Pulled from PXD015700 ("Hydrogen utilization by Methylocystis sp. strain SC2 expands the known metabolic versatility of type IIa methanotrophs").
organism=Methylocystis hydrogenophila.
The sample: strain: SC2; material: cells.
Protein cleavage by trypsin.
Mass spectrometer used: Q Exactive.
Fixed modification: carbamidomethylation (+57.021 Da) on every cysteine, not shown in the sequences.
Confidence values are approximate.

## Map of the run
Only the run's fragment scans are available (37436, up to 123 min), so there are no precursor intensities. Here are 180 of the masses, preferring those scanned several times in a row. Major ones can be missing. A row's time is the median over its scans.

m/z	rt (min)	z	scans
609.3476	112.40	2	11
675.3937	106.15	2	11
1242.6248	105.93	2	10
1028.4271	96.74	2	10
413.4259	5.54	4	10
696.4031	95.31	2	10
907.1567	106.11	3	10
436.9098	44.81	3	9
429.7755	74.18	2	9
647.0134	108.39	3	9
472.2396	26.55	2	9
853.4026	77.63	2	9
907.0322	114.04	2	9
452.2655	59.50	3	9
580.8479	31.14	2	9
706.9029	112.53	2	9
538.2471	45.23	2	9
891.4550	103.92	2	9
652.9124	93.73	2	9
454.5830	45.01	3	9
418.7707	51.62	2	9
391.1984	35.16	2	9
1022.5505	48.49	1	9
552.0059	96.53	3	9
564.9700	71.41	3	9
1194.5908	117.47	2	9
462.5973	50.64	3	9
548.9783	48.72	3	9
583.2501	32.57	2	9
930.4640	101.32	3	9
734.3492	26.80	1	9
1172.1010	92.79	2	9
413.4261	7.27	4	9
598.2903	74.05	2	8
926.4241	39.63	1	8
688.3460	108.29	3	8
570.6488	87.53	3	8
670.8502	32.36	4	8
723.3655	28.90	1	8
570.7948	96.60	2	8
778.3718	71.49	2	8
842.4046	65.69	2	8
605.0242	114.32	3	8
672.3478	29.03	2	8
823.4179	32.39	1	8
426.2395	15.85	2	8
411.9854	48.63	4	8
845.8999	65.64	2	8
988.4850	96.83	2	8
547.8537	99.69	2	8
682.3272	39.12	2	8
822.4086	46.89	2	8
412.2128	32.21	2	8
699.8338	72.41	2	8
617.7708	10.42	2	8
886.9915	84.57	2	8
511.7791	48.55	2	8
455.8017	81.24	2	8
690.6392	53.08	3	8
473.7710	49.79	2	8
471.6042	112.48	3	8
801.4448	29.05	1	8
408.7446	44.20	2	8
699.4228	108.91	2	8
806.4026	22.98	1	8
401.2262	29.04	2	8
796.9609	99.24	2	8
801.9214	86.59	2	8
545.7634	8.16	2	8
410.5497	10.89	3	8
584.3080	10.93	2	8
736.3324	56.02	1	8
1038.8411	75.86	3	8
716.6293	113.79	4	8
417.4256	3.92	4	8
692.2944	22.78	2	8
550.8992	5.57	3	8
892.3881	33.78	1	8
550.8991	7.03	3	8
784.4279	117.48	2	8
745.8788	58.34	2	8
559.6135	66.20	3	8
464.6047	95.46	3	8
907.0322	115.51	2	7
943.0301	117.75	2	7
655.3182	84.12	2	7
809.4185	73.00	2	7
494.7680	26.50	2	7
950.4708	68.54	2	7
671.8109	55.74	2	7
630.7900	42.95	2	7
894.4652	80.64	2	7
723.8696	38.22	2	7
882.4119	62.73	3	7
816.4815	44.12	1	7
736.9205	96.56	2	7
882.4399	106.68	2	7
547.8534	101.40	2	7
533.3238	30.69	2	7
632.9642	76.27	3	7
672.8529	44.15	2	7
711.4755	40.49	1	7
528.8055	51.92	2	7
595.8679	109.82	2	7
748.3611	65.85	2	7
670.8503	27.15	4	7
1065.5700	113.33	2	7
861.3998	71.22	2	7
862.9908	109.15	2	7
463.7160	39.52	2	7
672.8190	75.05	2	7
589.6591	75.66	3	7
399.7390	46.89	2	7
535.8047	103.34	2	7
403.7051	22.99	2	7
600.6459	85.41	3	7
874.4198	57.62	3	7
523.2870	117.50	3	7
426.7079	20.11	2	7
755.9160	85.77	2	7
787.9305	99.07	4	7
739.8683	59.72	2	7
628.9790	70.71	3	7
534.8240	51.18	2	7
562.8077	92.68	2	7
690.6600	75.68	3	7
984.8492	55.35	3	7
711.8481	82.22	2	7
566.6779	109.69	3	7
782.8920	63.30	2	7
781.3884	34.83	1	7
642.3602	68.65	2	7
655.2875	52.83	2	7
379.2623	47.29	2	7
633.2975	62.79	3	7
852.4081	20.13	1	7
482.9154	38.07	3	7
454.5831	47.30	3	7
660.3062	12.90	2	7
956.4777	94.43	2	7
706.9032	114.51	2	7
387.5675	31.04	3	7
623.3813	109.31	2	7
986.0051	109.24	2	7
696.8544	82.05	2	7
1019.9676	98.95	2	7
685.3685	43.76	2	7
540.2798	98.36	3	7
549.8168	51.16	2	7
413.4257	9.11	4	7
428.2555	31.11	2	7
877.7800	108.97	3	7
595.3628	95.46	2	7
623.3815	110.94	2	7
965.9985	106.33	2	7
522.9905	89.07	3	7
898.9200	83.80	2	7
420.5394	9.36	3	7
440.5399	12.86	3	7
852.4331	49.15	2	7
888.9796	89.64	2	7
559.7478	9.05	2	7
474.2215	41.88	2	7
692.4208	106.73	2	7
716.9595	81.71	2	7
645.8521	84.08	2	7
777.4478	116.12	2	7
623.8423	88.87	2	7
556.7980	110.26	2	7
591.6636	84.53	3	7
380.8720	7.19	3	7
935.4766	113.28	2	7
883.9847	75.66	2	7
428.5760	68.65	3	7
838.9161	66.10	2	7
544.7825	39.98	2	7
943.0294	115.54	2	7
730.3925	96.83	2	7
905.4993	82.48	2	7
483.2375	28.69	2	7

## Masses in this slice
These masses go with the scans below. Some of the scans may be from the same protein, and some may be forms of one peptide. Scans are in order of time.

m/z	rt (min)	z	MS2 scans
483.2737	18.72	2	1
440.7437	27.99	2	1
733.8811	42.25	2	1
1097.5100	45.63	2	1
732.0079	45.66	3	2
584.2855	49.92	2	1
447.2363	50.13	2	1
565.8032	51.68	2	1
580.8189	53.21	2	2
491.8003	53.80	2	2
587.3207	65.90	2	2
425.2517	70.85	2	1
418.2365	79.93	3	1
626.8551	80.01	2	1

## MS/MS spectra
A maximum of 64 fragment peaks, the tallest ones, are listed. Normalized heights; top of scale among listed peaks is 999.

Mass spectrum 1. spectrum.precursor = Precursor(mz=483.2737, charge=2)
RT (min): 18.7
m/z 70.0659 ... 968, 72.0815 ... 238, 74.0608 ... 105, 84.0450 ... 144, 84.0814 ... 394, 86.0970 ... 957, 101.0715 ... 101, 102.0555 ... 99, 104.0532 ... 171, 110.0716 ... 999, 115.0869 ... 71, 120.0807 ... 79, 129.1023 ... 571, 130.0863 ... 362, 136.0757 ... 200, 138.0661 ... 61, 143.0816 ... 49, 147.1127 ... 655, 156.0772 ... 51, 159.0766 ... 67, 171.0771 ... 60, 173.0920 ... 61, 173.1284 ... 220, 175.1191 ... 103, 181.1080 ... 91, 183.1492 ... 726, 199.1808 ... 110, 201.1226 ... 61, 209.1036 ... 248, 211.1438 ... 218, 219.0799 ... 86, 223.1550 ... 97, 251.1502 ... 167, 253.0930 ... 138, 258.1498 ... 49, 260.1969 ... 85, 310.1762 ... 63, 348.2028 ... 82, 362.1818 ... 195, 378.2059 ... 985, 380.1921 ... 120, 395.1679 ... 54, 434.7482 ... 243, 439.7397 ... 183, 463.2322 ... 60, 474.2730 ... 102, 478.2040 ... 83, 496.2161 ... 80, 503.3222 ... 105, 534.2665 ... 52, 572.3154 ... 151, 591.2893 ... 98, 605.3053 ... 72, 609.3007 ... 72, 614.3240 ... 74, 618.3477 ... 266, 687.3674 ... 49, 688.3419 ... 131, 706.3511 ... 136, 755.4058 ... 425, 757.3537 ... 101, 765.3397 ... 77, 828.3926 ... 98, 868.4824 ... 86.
Candidate: PLHDAATIK
Certainty: secure, 99%
Alternative assignments: none in contention
Protein: Aspartate-semialdehyde dehydrogenase (asd, A0ABX6EF41, Methylocystis rosea)
Labelled peaks:
mz,ion
70.07,imm(P)
74.06,imm(T)
84.08,imm(K-NH3)
86.10,imm(L/I)
110.07,imm(H)
115.09,internal AA-CO
129.10,y1-H2O
130.09,y1-NH3
143.08,internal AA
147.11,y1
173.09,internal AT
183.15,a2
211.14,b2
223.16,internal LH-CO
251.15,internal LH
253.09,internal HD
260.20,y2
348.20,b3
378.21,y7^2
395.17,internal HDAA
434.75,y8^2
463.23,b4
474.27,parent-H2O^2
503.32,y5
534.27,b5
605.31,b6
618.35,y6
688.34,b7-H2O
706.35,b7
755.41,y7
868.48,y8

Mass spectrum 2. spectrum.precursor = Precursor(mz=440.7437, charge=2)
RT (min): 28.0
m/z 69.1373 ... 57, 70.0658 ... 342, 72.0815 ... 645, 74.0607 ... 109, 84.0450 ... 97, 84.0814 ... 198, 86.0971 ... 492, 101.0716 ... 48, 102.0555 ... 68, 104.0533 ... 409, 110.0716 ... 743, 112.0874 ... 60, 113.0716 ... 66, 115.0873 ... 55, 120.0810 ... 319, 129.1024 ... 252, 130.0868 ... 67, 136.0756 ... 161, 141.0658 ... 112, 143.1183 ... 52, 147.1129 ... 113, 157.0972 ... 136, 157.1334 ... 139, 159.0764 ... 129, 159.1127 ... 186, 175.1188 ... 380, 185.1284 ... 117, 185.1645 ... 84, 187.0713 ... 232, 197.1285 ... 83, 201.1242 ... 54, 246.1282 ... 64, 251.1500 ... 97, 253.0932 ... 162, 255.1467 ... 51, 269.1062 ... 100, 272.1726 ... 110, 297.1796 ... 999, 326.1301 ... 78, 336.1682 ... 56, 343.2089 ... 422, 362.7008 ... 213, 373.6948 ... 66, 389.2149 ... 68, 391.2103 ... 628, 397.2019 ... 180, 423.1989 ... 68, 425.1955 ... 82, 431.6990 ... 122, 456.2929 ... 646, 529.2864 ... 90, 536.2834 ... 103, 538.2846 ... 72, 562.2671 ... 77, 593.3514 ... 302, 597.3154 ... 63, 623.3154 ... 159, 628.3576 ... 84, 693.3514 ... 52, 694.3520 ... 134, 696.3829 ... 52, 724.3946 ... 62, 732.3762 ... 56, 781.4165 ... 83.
Candidate: VGMHLAPR
Certainty: secure, 99%
Alternative assignments: none in contention
Protein: Alkene reductase (F7D13_08150, A0ABX6EJG4, Methylocystis rosea)
Labelled peaks:
mz,ion
70.07,imm(P)
72.08,imm(V)
86.10,imm(L/I)
104.05,imm(M)
110.07,imm(H)
112.09,imm(R-NH3)
129.10,a2
157.10,b2
157.13,internal LA-CO
175.12,y1
185.13,internal LA
251.15,internal HL
255.15,y2-NH3
269.11,internal MH
272.17,y2
297.18,y5^2
326.13,internal GMH
343.21,y3
362.70,y6^2
391.21,y7^2
397.20,a4
425.20,b4
456.29,y4
538.28,b5
593.35,y5
724.39,y6
781.42,y7
Apparently also in the isolation window: ADASFVDR [z=2] - b2 187.07, y3 389.21, y4 536.28, y5 623.32, y6 694.35

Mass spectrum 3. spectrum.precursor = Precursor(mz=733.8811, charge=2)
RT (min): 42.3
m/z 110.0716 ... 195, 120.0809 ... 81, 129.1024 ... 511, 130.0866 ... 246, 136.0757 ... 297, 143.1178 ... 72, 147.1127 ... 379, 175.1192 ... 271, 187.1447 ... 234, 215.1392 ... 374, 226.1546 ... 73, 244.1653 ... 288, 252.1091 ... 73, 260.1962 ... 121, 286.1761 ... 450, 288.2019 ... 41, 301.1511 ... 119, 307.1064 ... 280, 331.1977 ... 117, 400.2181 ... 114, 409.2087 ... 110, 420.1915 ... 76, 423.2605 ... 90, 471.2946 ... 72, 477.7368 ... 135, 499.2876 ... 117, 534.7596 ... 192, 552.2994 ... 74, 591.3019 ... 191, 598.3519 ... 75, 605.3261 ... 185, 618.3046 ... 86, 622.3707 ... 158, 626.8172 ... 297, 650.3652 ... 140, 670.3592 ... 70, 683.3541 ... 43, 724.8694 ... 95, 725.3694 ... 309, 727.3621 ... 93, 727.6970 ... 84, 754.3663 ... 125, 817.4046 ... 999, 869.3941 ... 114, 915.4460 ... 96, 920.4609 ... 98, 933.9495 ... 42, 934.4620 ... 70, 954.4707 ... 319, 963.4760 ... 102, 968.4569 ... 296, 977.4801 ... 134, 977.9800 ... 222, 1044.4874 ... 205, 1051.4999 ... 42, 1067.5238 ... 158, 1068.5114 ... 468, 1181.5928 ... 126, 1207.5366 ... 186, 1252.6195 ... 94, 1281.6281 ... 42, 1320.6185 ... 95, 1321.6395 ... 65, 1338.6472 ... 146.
Candidate: TLAINHPDETSLR
Certainty: secure, 99%
Alternative assignments: none in contention
Protein: HlyC/CorC family transporter (F7D13_08400, A0ABX6EHK3, Methylocystis rosea)
Labelled peaks:
mz,ion
110.07,imm(H)
175.12,y1
187.14,a2
215.14,b2
252.11,internal NH
286.18,b3
288.20,y2
409.21,y7^2
477.74,y8^2
534.76,y9^2
591.30,y10^2
605.33,y5
618.30,y11-NH3^2
622.37,a6
626.82,y11^2
650.37,b6
683.35,y12^2
724.87,parent-H2O^2
725.37,parent-NH3^2
817.40,y7
954.47,y8
1051.50,y9-NH3
1068.51,y9
1181.59,y10
1252.62,y11

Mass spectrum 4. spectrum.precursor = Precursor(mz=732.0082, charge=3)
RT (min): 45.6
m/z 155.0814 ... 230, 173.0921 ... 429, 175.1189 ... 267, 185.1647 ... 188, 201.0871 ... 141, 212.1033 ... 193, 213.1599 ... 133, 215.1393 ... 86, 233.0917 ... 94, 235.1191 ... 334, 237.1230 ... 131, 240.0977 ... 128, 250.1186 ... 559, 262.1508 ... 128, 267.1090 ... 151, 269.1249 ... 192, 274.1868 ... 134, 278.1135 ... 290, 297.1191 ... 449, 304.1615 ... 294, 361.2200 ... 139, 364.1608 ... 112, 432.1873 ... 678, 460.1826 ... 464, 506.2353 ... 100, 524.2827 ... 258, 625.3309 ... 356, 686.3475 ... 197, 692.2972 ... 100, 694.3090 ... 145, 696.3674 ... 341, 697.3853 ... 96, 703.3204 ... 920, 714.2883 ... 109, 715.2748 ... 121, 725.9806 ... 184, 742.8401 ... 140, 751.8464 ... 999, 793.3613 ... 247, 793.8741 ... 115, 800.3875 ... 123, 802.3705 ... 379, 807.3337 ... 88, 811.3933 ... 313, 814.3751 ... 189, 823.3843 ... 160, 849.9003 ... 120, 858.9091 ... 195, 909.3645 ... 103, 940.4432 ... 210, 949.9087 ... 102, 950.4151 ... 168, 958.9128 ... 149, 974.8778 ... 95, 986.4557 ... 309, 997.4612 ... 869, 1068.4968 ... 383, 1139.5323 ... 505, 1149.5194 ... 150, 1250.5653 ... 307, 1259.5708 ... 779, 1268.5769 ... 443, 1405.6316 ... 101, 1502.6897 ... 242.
Candidate: EAGGYITPHEAAGEDATYVSR
Certainty: secure, 99%
Alternative assignments: none in contention
Protein: Aspartate-semialdehyde dehydrogenase (asd, A0ABX6EF41, Methylocystis rosea)
Labelled peaks:
mz,ion
173.09,a2
175.12,y1
201.09,b2
215.14,internal IT
235.12,internal PH
240.10,b3-H2O
262.15,y2
267.11,internal HE
278.11,internal GGY
297.12,b4-H2O
304.16,y5-H2O^2
361.22,y3
364.16,internal PHE
460.18,b5-H2O
506.24,internal PHEAA
524.28,y4
625.33,y5
694.31,y13-H2O^2
696.37,y6
703.32,y13^2
742.84,y14-H2O^2
751.85,y14^2
793.36,y15-H2O^2
802.37,y15^2
811.39,y7
849.90,y16-H2O^2
858.91,y16^2
940.44,y8
997.46,y9
1068.50,y10
1139.53,y11
1250.57,y12-H2O
1268.58,y12
1405.63,y13
1502.69,y14

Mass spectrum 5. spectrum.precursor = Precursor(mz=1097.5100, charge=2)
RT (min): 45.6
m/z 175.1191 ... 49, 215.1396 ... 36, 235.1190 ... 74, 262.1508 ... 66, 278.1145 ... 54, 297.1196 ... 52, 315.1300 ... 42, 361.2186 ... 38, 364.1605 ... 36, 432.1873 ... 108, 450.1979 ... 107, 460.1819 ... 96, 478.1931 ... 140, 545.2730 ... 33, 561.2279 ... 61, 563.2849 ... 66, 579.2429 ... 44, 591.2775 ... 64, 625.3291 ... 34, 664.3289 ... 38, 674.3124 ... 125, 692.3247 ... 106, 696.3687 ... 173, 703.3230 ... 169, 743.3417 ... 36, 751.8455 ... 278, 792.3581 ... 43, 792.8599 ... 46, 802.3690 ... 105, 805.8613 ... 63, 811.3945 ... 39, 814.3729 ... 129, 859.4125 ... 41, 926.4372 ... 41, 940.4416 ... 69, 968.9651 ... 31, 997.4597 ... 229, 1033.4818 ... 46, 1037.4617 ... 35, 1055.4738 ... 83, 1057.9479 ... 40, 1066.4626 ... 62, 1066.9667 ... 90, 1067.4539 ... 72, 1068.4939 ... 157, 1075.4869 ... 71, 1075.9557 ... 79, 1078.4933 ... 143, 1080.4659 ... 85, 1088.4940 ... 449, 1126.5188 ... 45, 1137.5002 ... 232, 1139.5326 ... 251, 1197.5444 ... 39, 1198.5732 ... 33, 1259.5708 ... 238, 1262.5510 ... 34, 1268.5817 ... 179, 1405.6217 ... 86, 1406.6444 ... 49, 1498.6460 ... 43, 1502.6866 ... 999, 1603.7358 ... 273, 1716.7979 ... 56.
Same neutral mass as scan 4, at another charge and at about the same time. Recurring here: that scan's y10, y11, y12, y13, y13^2, y14, y14^2 and y15^2.
Candidate: EAGGYITPHEAAGEDATYVSR
Certainty: secure, 99%
Alternative assignments: none in contention
Protein: Aspartate-semialdehyde dehydrogenase (asd, A0ABX6EF41, Methylocystis rosea)
Labelled peaks:
mz,ion
175.12,y1
215.14,internal IT
235.12,internal PH
262.15,y2
278.11,internal GGY
297.12,b4-H2O
315.13,b4
361.22,y3
364.16,internal PHE
450.20,a5
460.18,b5-H2O
478.19,b5
563.28,a6
591.28,b6
625.33,y5
664.33,a7
674.31,b7-H2O
692.32,b7
696.37,y6
703.32,y13^2
743.34,y14-NH3^2
751.85,y14^2
802.37,y15^2
811.39,y7
926.44,b9
940.44,y8
968.97,y18^2
997.46,y9
1037.46,b10-H2O
1055.47,b10
1068.49,y10
1088.49,parent-H2O^2
1126.52,b11
1139.53,y11
1197.54,b12
1268.58,y12
1405.62,y13
1498.65,b15
1502.69,y14
1603.74,y15

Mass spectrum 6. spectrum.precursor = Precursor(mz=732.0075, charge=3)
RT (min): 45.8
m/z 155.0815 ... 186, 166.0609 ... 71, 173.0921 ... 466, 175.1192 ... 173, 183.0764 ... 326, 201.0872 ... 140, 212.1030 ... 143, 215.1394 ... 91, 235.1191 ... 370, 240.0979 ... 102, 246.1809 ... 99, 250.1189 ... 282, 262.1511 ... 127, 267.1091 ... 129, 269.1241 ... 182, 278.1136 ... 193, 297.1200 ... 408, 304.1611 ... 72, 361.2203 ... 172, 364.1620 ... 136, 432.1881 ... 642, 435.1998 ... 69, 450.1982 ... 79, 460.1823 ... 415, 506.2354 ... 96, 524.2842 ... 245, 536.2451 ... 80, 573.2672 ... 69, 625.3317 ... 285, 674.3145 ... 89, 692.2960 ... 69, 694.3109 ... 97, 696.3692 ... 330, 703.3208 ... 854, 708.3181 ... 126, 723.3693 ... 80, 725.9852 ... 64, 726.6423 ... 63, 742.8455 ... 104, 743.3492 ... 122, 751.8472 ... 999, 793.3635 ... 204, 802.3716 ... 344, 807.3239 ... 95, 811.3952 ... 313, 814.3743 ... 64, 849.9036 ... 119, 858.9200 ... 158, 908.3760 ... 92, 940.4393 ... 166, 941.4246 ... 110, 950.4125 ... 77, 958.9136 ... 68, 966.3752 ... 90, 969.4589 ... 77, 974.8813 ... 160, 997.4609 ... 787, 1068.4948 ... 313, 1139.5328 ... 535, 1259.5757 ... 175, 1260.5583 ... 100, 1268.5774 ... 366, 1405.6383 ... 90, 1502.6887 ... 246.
Same precursor as scan 4 and at about the same time. Shared peaks include scan 4's y11, y12, y13, y13^2, y14, y14^2, y15^2 and y16^2.
Candidate: EAGGYITPHEAAGEDATYVSR
Certainty: secure, 99%
Alternative assignments: none in contention
Protein: Aspartate-semialdehyde dehydrogenase (asd, A0ABX6EF41, Methylocystis rosea)
Labelled peaks:
mz,ion
173.09,a2
175.12,y1
183.08,b2-H2O
201.09,b2
215.14,internal IT
235.12,internal PH
240.10,b3-H2O
262.15,y2
267.11,internal HE
278.11,internal GGY
297.12,b4-H2O
304.16,y5-H2O^2
361.22,y3
364.16,internal PHE
435.20,internal PHEA
460.18,b5-H2O
506.24,internal PHEAA
524.28,y4
573.27,b6-H2O
625.33,y5
674.31,b7-H2O
694.31,y13-H2O^2
696.37,y6
703.32,y13^2
742.85,y14-H2O^2
743.35,y14-H2O^2 iso1
751.85,y14^2
793.36,y15-H2O^2
802.37,y15^2
811.40,y7
849.90,y16-H2O^2
858.92,y16^2
940.44,y8
997.46,y9
1068.49,y10
1139.53,y11
1268.58,y12
1405.64,y13
1502.69,y14

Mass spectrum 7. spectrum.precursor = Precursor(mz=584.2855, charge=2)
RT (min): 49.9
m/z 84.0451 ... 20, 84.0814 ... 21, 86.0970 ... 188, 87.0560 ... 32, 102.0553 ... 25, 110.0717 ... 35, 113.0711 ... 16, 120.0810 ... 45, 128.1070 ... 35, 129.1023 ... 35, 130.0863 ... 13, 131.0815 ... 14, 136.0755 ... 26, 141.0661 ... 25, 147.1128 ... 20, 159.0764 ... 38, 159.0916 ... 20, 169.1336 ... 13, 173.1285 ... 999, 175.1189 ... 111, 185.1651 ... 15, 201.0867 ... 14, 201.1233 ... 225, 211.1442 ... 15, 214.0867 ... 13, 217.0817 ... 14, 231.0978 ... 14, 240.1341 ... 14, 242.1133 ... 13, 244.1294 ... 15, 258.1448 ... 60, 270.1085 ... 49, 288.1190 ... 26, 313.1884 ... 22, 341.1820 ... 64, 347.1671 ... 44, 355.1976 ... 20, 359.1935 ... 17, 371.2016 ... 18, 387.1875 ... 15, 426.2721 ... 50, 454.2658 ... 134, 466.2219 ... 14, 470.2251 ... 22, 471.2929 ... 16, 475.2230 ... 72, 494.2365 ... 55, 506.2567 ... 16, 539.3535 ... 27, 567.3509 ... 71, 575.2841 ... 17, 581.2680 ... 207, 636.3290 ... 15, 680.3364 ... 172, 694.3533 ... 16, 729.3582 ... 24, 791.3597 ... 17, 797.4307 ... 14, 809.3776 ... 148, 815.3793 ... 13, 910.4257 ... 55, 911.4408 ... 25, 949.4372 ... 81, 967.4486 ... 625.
Candidate: SIGTEVSFGDR
Certainty: secure, 99%
Alternative assignments: none in contention
Protein: Aspartate-semialdehyde dehydrogenase (asd, A0ABX6EF41, Methylocystis rosea)
Labelled peaks:
mz,ion
84.05,imm(E-H2O)
86.10,imm(L/I)
102.06,imm(E)
120.08,imm(F)
131.08,internal GT-CO
141.07,internal GT-H2O
159.08,internal GT
173.13,a2
175.12,y1
201.12,b2
231.10,internal TE
240.13,b3-H2O
258.14,b3
270.11,internal GTE-H2O
288.12,internal GTE
341.18,b4-H2O
347.17,y3
359.19,b4
387.19,internal GTEV
470.23,b5-H2O
475.22,y9-H2O^2
494.24,y4
575.28,parent-H2O^2
581.27,y5
680.34,y6
809.38,y7
910.43,y8
949.44,y9-H2O
967.45,y9

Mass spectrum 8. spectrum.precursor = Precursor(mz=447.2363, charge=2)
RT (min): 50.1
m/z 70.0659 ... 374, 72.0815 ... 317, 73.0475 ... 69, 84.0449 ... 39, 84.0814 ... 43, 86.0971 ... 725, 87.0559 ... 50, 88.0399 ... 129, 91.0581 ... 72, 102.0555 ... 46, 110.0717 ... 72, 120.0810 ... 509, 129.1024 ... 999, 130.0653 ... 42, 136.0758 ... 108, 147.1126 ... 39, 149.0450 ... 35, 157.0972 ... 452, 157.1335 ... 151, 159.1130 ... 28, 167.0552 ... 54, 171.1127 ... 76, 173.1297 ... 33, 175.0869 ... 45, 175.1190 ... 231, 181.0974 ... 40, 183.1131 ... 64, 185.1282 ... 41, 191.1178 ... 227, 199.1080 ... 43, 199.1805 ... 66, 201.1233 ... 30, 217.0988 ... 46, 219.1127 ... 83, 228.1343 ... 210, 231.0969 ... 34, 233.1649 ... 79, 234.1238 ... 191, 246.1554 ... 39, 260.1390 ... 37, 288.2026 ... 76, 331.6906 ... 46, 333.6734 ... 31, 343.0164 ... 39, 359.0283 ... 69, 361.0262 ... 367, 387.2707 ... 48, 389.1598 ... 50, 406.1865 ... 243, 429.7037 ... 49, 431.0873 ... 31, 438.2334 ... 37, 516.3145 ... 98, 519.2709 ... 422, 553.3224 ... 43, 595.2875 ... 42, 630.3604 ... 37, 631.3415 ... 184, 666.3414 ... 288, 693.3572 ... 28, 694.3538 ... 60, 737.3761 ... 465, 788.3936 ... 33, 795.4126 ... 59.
Candidate: GVAFICAR
Certainty: secure, 99%
Alternative assignments: none in contention
Protein: Alkene reductase (F7D13_08150, A0ABX6EJG4, Methylocystis rosea)
Labelled peaks:
mz,ion
72.08,imm(V)
86.10,imm(L/I)
120.08,imm(F)
129.10,a2
157.10,b2
171.11,internal VA
175.12,y1
191.12,internal AF-CO
219.11,internal AF
228.13,b3
246.16,y2
260.14,y4^2
333.67,y5^2
389.16,y3-NH3
406.19,y3
438.23,parent-H2O^2
519.27,y4
666.34,y5
737.38,y6

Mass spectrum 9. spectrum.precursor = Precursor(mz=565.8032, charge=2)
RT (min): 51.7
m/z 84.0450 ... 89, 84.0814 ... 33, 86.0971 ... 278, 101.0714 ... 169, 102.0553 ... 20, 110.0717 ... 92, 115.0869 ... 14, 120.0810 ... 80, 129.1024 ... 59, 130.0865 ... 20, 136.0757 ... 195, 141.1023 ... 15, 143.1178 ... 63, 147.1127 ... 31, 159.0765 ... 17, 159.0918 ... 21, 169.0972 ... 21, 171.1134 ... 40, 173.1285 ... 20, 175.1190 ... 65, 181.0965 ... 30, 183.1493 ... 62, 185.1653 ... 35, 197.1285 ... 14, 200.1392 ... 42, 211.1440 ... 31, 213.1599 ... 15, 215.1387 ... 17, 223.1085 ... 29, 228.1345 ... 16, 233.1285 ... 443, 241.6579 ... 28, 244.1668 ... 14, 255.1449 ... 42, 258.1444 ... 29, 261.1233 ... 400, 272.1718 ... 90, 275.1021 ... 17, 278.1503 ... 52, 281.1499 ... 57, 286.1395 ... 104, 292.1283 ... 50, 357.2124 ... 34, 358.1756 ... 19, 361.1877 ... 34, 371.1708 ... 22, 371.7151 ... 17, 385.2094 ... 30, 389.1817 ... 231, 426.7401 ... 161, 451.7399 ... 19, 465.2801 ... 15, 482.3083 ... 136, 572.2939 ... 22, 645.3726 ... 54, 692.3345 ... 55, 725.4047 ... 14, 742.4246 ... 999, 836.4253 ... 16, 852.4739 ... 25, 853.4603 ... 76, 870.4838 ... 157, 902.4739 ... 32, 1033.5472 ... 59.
Candidate: PYQPYPIPR
Certainty: secure, 99%
Alternative assignments: none in contention
Protein: Alkene reductase (F7D13_08150, A0ABX6EJG4, Methylocystis rosea)
Labelled peaks:
mz,ion
84.05,imm(Q-NH3)
86.10,imm(L/I)
101.07,imm(Q)
136.08,imm(Y)
175.12,y1
183.15,internal PI-CO
211.14,internal PI
233.13,a2
241.66,y4^2
255.14,y2-NH3
261.12,b2
272.17,y2
292.13,internal YQ
358.18,internal PYP
361.19,a3
371.17,b3-H2O
371.72,y6^2
389.18,b3
465.28,y4-NH3
482.31,y4
645.37,y5
725.40,y6-NH3
742.42,y6
853.46,y7-NH3
870.48,y7
1033.55,y8

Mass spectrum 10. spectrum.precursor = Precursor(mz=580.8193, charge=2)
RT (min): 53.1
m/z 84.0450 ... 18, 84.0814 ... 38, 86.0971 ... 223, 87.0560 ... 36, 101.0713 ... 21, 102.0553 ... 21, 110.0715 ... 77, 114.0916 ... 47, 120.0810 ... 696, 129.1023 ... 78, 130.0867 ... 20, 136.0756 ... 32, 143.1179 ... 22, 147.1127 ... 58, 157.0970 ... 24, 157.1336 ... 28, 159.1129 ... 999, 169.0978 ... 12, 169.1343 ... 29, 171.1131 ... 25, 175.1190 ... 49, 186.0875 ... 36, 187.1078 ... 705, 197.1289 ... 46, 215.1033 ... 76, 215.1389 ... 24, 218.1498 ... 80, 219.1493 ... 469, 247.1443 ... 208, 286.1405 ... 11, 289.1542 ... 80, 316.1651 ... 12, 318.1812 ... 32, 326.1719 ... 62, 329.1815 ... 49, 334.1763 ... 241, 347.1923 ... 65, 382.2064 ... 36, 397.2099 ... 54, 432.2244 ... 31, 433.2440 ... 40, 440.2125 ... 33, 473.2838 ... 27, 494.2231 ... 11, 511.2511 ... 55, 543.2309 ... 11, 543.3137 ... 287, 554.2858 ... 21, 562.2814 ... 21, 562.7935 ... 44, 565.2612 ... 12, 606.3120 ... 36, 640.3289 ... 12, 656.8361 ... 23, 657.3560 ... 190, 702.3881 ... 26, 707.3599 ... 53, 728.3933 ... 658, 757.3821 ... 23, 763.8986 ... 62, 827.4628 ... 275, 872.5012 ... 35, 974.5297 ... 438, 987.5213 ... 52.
Candidate: SVFVANPVEAK
Certainty: secure, 99%
Alternative assignments: none in contention
Protein: Aspartate-semialdehyde dehydrogenase (asd, A0ABX6EF41, Methylocystis rosea)
Labelled peaks:
mz,ion
84.05,imm(E-H2O)
84.08,imm(K-NH3)
87.06,imm(N)
102.06,imm(E)
120.08,imm(F)
129.10,y1-H2O
130.09,y1-NH3
143.12,internal VA-CO
147.11,y1
159.11,a2
169.10,b2-H2O
169.13,internal PV-CO
171.11,internal VA
186.09,internal AN
187.11,b2
197.13,internal PV
218.15,y2
219.15,internal VF-CO
247.14,internal VF
316.17,b3-H2O
318.18,internal FVA
326.17,internal PVE
329.18,y6^2
334.18,b3
347.19,y3
382.21,internal VANP
397.21,internal PVEA
432.22,internal FVAN
433.24,b4
440.21,internal NPVE
543.31,y5
640.33,y6-NH3
657.36,y6
728.39,y7
827.46,y8
974.53,y9

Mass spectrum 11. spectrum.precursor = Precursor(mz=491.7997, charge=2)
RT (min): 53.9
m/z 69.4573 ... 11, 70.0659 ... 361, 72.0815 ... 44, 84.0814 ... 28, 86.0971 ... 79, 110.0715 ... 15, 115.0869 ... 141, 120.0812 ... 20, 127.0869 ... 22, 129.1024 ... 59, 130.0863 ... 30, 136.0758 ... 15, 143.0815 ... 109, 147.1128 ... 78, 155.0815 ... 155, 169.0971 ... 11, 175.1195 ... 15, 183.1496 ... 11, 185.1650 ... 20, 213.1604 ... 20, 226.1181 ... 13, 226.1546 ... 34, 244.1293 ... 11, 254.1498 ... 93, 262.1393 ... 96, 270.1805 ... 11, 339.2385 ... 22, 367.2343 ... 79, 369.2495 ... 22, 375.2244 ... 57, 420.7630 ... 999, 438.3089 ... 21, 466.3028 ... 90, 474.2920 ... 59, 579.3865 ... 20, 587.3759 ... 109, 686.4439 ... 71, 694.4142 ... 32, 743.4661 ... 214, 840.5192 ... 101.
Candidate: AAPGVLVIDK
Certainty: secure, 99%
Alternative assignments: none in contention
Protein: Aspartate-semialdehyde dehydrogenase (asd, A0ABX6EF41, Methylocystis rosea)
Labelled peaks:
mz,ion
70.07,imm(P)
72.08,imm(V)
84.08,imm(K-NH3)
86.10,imm(L/I)
115.09,a2
127.09,internal PG-CO
129.10,y1-H2O
130.09,y1-NH3
143.08,b2
147.11,y1
155.08,internal PG
169.10,internal AP
185.17,internal VL-CO
213.16,internal VL
226.12,internal APG
244.13,y2-H2O
254.15,internal PGV
262.14,y2
270.18,internal GVL
367.23,internal PGVL
369.25,internal GVLV
375.22,y3
420.76,y8^2
466.30,internal PGVLV
474.29,y4
579.39,internal PGVLVI
587.38,y5
686.44,y6
743.47,y7
840.52,y8

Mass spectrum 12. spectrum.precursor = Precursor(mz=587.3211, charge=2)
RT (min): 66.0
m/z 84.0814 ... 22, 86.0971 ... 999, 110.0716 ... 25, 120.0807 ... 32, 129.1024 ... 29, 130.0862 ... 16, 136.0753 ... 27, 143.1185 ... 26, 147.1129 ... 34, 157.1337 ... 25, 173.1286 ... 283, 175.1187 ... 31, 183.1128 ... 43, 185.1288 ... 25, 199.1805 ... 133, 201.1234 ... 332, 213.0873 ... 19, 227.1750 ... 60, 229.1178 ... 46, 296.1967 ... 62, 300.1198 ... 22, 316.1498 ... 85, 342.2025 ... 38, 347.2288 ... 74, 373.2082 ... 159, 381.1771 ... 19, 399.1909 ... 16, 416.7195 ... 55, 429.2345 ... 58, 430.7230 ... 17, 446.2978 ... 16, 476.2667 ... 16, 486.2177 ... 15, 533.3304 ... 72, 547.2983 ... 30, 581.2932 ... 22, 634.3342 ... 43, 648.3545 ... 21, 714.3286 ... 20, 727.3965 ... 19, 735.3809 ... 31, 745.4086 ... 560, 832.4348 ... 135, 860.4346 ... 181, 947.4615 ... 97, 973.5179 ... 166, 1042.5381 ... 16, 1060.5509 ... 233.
Candidate: LLDPTSAMIGR
Certainty: probable, 90%
Alternative assignments: none in contention
Protein: GNAT family N-acetyltransferase (EHO51_03055, A0A3G8M264, Methylocystis rosea)
Labelled peaks:
mz,ion
86.10,imm(L/I)
175.12,y1
199.18,a2
201.12,internal LD-CO
213.09,internal DP
227.18,b2
229.12,internal LD
342.20,b3
416.72,y8^2
476.27,y4
547.30,y5
634.33,y6
735.38,y7
832.43,y8
947.46,y9
1042.54,y10-H2O
1060.55,y10

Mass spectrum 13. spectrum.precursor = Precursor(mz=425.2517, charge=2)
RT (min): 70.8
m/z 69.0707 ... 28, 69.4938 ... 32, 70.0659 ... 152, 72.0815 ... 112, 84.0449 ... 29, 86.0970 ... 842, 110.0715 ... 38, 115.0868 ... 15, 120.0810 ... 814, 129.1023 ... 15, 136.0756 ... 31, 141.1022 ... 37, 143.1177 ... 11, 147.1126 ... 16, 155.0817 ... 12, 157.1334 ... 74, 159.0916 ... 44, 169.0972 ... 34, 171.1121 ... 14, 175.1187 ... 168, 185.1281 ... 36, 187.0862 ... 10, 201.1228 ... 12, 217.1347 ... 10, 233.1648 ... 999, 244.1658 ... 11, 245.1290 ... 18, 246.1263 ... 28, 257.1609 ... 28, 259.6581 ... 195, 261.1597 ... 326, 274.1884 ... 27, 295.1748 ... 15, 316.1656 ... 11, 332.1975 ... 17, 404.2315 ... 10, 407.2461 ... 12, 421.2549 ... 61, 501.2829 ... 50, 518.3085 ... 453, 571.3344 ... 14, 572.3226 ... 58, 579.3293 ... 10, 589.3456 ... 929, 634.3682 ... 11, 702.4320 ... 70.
Candidate: FIAPFVR
Certainty: secure, 99%
Alternative assignments: none in contention
Protein: HlyC/CorC family transporter (F7D13_08400, A0ABX6EHK3, Methylocystis rosea)
Labelled peaks:
mz,ion
70.07,imm(P)
72.08,imm(V)
86.10,imm(L/I)
120.08,imm(F)
141.10,internal AP-CO
157.13,internal IA-CO
169.10,internal AP
175.12,y1
185.13,internal IA
217.13,internal PF-CO
233.16,a2
245.13,internal PF
257.16,y2-NH3
259.66,y4^2
261.16,b2
274.19,y2
295.17,y5^2
316.17,internal APF
332.20,b3
404.23,y3-NH3
421.25,y3
501.28,y4-NH3
518.31,y4
572.32,y5-NH3
589.35,y5
702.43,y6

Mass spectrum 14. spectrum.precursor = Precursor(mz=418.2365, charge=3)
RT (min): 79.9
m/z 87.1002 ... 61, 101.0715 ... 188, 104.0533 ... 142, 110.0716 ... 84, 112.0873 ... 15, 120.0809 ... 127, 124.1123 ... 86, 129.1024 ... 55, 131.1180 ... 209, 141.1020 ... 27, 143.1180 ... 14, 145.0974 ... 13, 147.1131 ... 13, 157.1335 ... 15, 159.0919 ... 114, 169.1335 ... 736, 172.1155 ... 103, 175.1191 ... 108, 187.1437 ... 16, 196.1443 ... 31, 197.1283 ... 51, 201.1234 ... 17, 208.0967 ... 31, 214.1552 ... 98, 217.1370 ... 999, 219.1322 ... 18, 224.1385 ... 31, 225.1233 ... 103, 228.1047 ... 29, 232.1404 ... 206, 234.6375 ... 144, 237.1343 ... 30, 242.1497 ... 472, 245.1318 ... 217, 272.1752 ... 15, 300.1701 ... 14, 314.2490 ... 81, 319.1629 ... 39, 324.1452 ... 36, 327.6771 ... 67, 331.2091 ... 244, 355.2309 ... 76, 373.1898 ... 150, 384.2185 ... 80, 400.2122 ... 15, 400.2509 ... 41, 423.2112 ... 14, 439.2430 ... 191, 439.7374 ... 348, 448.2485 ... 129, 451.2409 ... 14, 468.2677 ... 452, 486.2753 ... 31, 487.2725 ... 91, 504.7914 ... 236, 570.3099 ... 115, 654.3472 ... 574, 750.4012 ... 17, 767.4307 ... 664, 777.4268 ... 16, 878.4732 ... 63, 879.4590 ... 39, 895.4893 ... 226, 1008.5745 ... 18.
Candidate: IMLQLWHVGR
Certainty: secure, 99%
Alternative assignments: none in contention
Protein: Alkene reductase (F7D13_08150, A0ABX6EJG4, Methylocystis rosea)
Labelled peaks:
mz,ion
101.07,imm(Q)
104.05,imm(M)
110.07,imm(H)
112.09,imm(R-NH3)
159.09,imm(W)
175.12,y1
214.16,internal LQ-CO
217.14,a2
232.14,y2
234.64,y4^2
237.13,internal HV
242.15,internal LQ
245.13,b2
272.18,internal LW-CO
300.17,internal LW
319.16,y5-NH3^2
324.15,internal WH
327.68,y5^2
331.21,y3
355.23,internal LQL
373.19,internal MLQ
384.22,y6^2
423.21,internal WHV
439.74,y7-NH3^2
448.25,y7^2
451.24,y4-NH3
468.27,y4
486.28,b4
504.79,y8^2
570.31,y9^2
654.35,y5
750.40,y6-NH3
767.43,y6
895.49,y7
1008.57,y8

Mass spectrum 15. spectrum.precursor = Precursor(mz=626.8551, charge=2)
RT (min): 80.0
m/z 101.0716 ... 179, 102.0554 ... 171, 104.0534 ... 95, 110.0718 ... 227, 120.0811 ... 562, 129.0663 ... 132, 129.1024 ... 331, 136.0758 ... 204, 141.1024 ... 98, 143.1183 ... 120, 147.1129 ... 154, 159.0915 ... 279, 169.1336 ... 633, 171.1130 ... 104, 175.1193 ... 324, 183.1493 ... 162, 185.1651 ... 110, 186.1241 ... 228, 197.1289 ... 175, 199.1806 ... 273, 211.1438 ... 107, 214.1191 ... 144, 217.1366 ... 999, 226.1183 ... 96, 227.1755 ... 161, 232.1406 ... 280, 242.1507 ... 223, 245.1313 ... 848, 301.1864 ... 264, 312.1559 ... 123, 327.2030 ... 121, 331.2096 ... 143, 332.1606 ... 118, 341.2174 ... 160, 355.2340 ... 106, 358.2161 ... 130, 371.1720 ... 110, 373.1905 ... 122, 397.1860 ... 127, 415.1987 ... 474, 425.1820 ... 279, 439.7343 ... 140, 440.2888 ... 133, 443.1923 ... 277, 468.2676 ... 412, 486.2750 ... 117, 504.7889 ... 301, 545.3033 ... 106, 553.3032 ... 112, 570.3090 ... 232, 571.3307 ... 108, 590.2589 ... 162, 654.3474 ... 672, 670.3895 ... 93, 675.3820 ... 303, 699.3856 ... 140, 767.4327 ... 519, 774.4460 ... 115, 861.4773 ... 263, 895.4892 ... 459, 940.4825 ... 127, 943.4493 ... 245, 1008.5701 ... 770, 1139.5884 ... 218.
Same neutral mass as scan 14, at another charge and at about the same time. Recurring here: that scan's y3, y4, y5, y6, y7, y8, y8^2 and y9^2.
Candidate: IMLQLWHVGR
Certainty: secure, 99%
Alternative assignments: none in contention
Protein: Alkene reductase (F7D13_08150, A0ABX6EJG4, Methylocystis rosea)
Labelled peaks:
mz,ion
101.07,imm(Q)
104.05,imm(M)
110.07,imm(H)
159.09,imm(W)
175.12,y1
217.14,a2
232.14,y2
242.15,internal LQ
245.13,b2
331.21,y3
355.23,internal LQL
358.22,b3
373.19,internal MLQ
439.73,y7-NH3^2
468.27,y4
486.28,b4
504.79,y8^2
570.31,y9^2
654.35,y5
767.43,y6
895.49,y7
1008.57,y8

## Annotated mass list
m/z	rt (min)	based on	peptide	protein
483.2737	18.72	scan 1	PLHDAATIK	asd
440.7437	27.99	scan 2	VGMHLAPR	Alkene reductase (A0ABX6EJG4)
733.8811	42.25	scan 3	TLAINHPDETSLR	HlyC/CorC family transporter (A0ABX6EHK3)
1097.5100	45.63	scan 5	EAGGYITPHEAAGEDATYVSR	asd
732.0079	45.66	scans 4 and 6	EAGGYITPHEAAGEDATYVSR	asd
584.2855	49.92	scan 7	SIGTEVSFGDR	asd
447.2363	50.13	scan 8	GVAFICAR	Alkene reductase (A0ABX6EJG4)
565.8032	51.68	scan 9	PYQPYPIPR	Alkene reductase (A0ABX6EJG4)
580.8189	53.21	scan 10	SVFVANPVEAK	asd
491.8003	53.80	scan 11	AAPGVLVIDK	asd
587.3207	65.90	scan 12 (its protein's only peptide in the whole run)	LLDPTSAMIGR	GNAT family N-acetyltransferase (A0A3G8M264) (rests on one peptide)
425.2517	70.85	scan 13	FIAPFVR	HlyC/CorC family transporter (A0ABX6EHK3)
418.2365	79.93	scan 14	IMLQLWHVGR	Alkene reductase (A0ABX6EJG4)
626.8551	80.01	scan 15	IMLQLWHVGR	Alkene reductase (A0ABX6EJG4)

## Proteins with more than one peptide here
- Scans 1, 4, 5, 6, 7, 10 and 11: 5 peptides of Aspartate-semialdehyde dehydrogenase (asd, A0ABX6EF41, Methylocystis rosea). These scans cover residues 40-50, 141-149, 176-186, 265-274 and 276-296 of its 344 residues.
- Scans 2, 8, 9, 14 and 15: 4 peptides of Alkene reductase (F7D13_08150, A0ABX6EJG4, Methylocystis rosea). These scans cover residues 95-104, 133-141, 222-229 and 255-262 of its 362 residues.
- Scans 3 and 13: 2 peptides of HlyC/CorC family transporter (F7D13_08400, A0ABX6EHK3, Methylocystis rosea). These scans cover residues 122-134 and 138-144 of its 431 residues.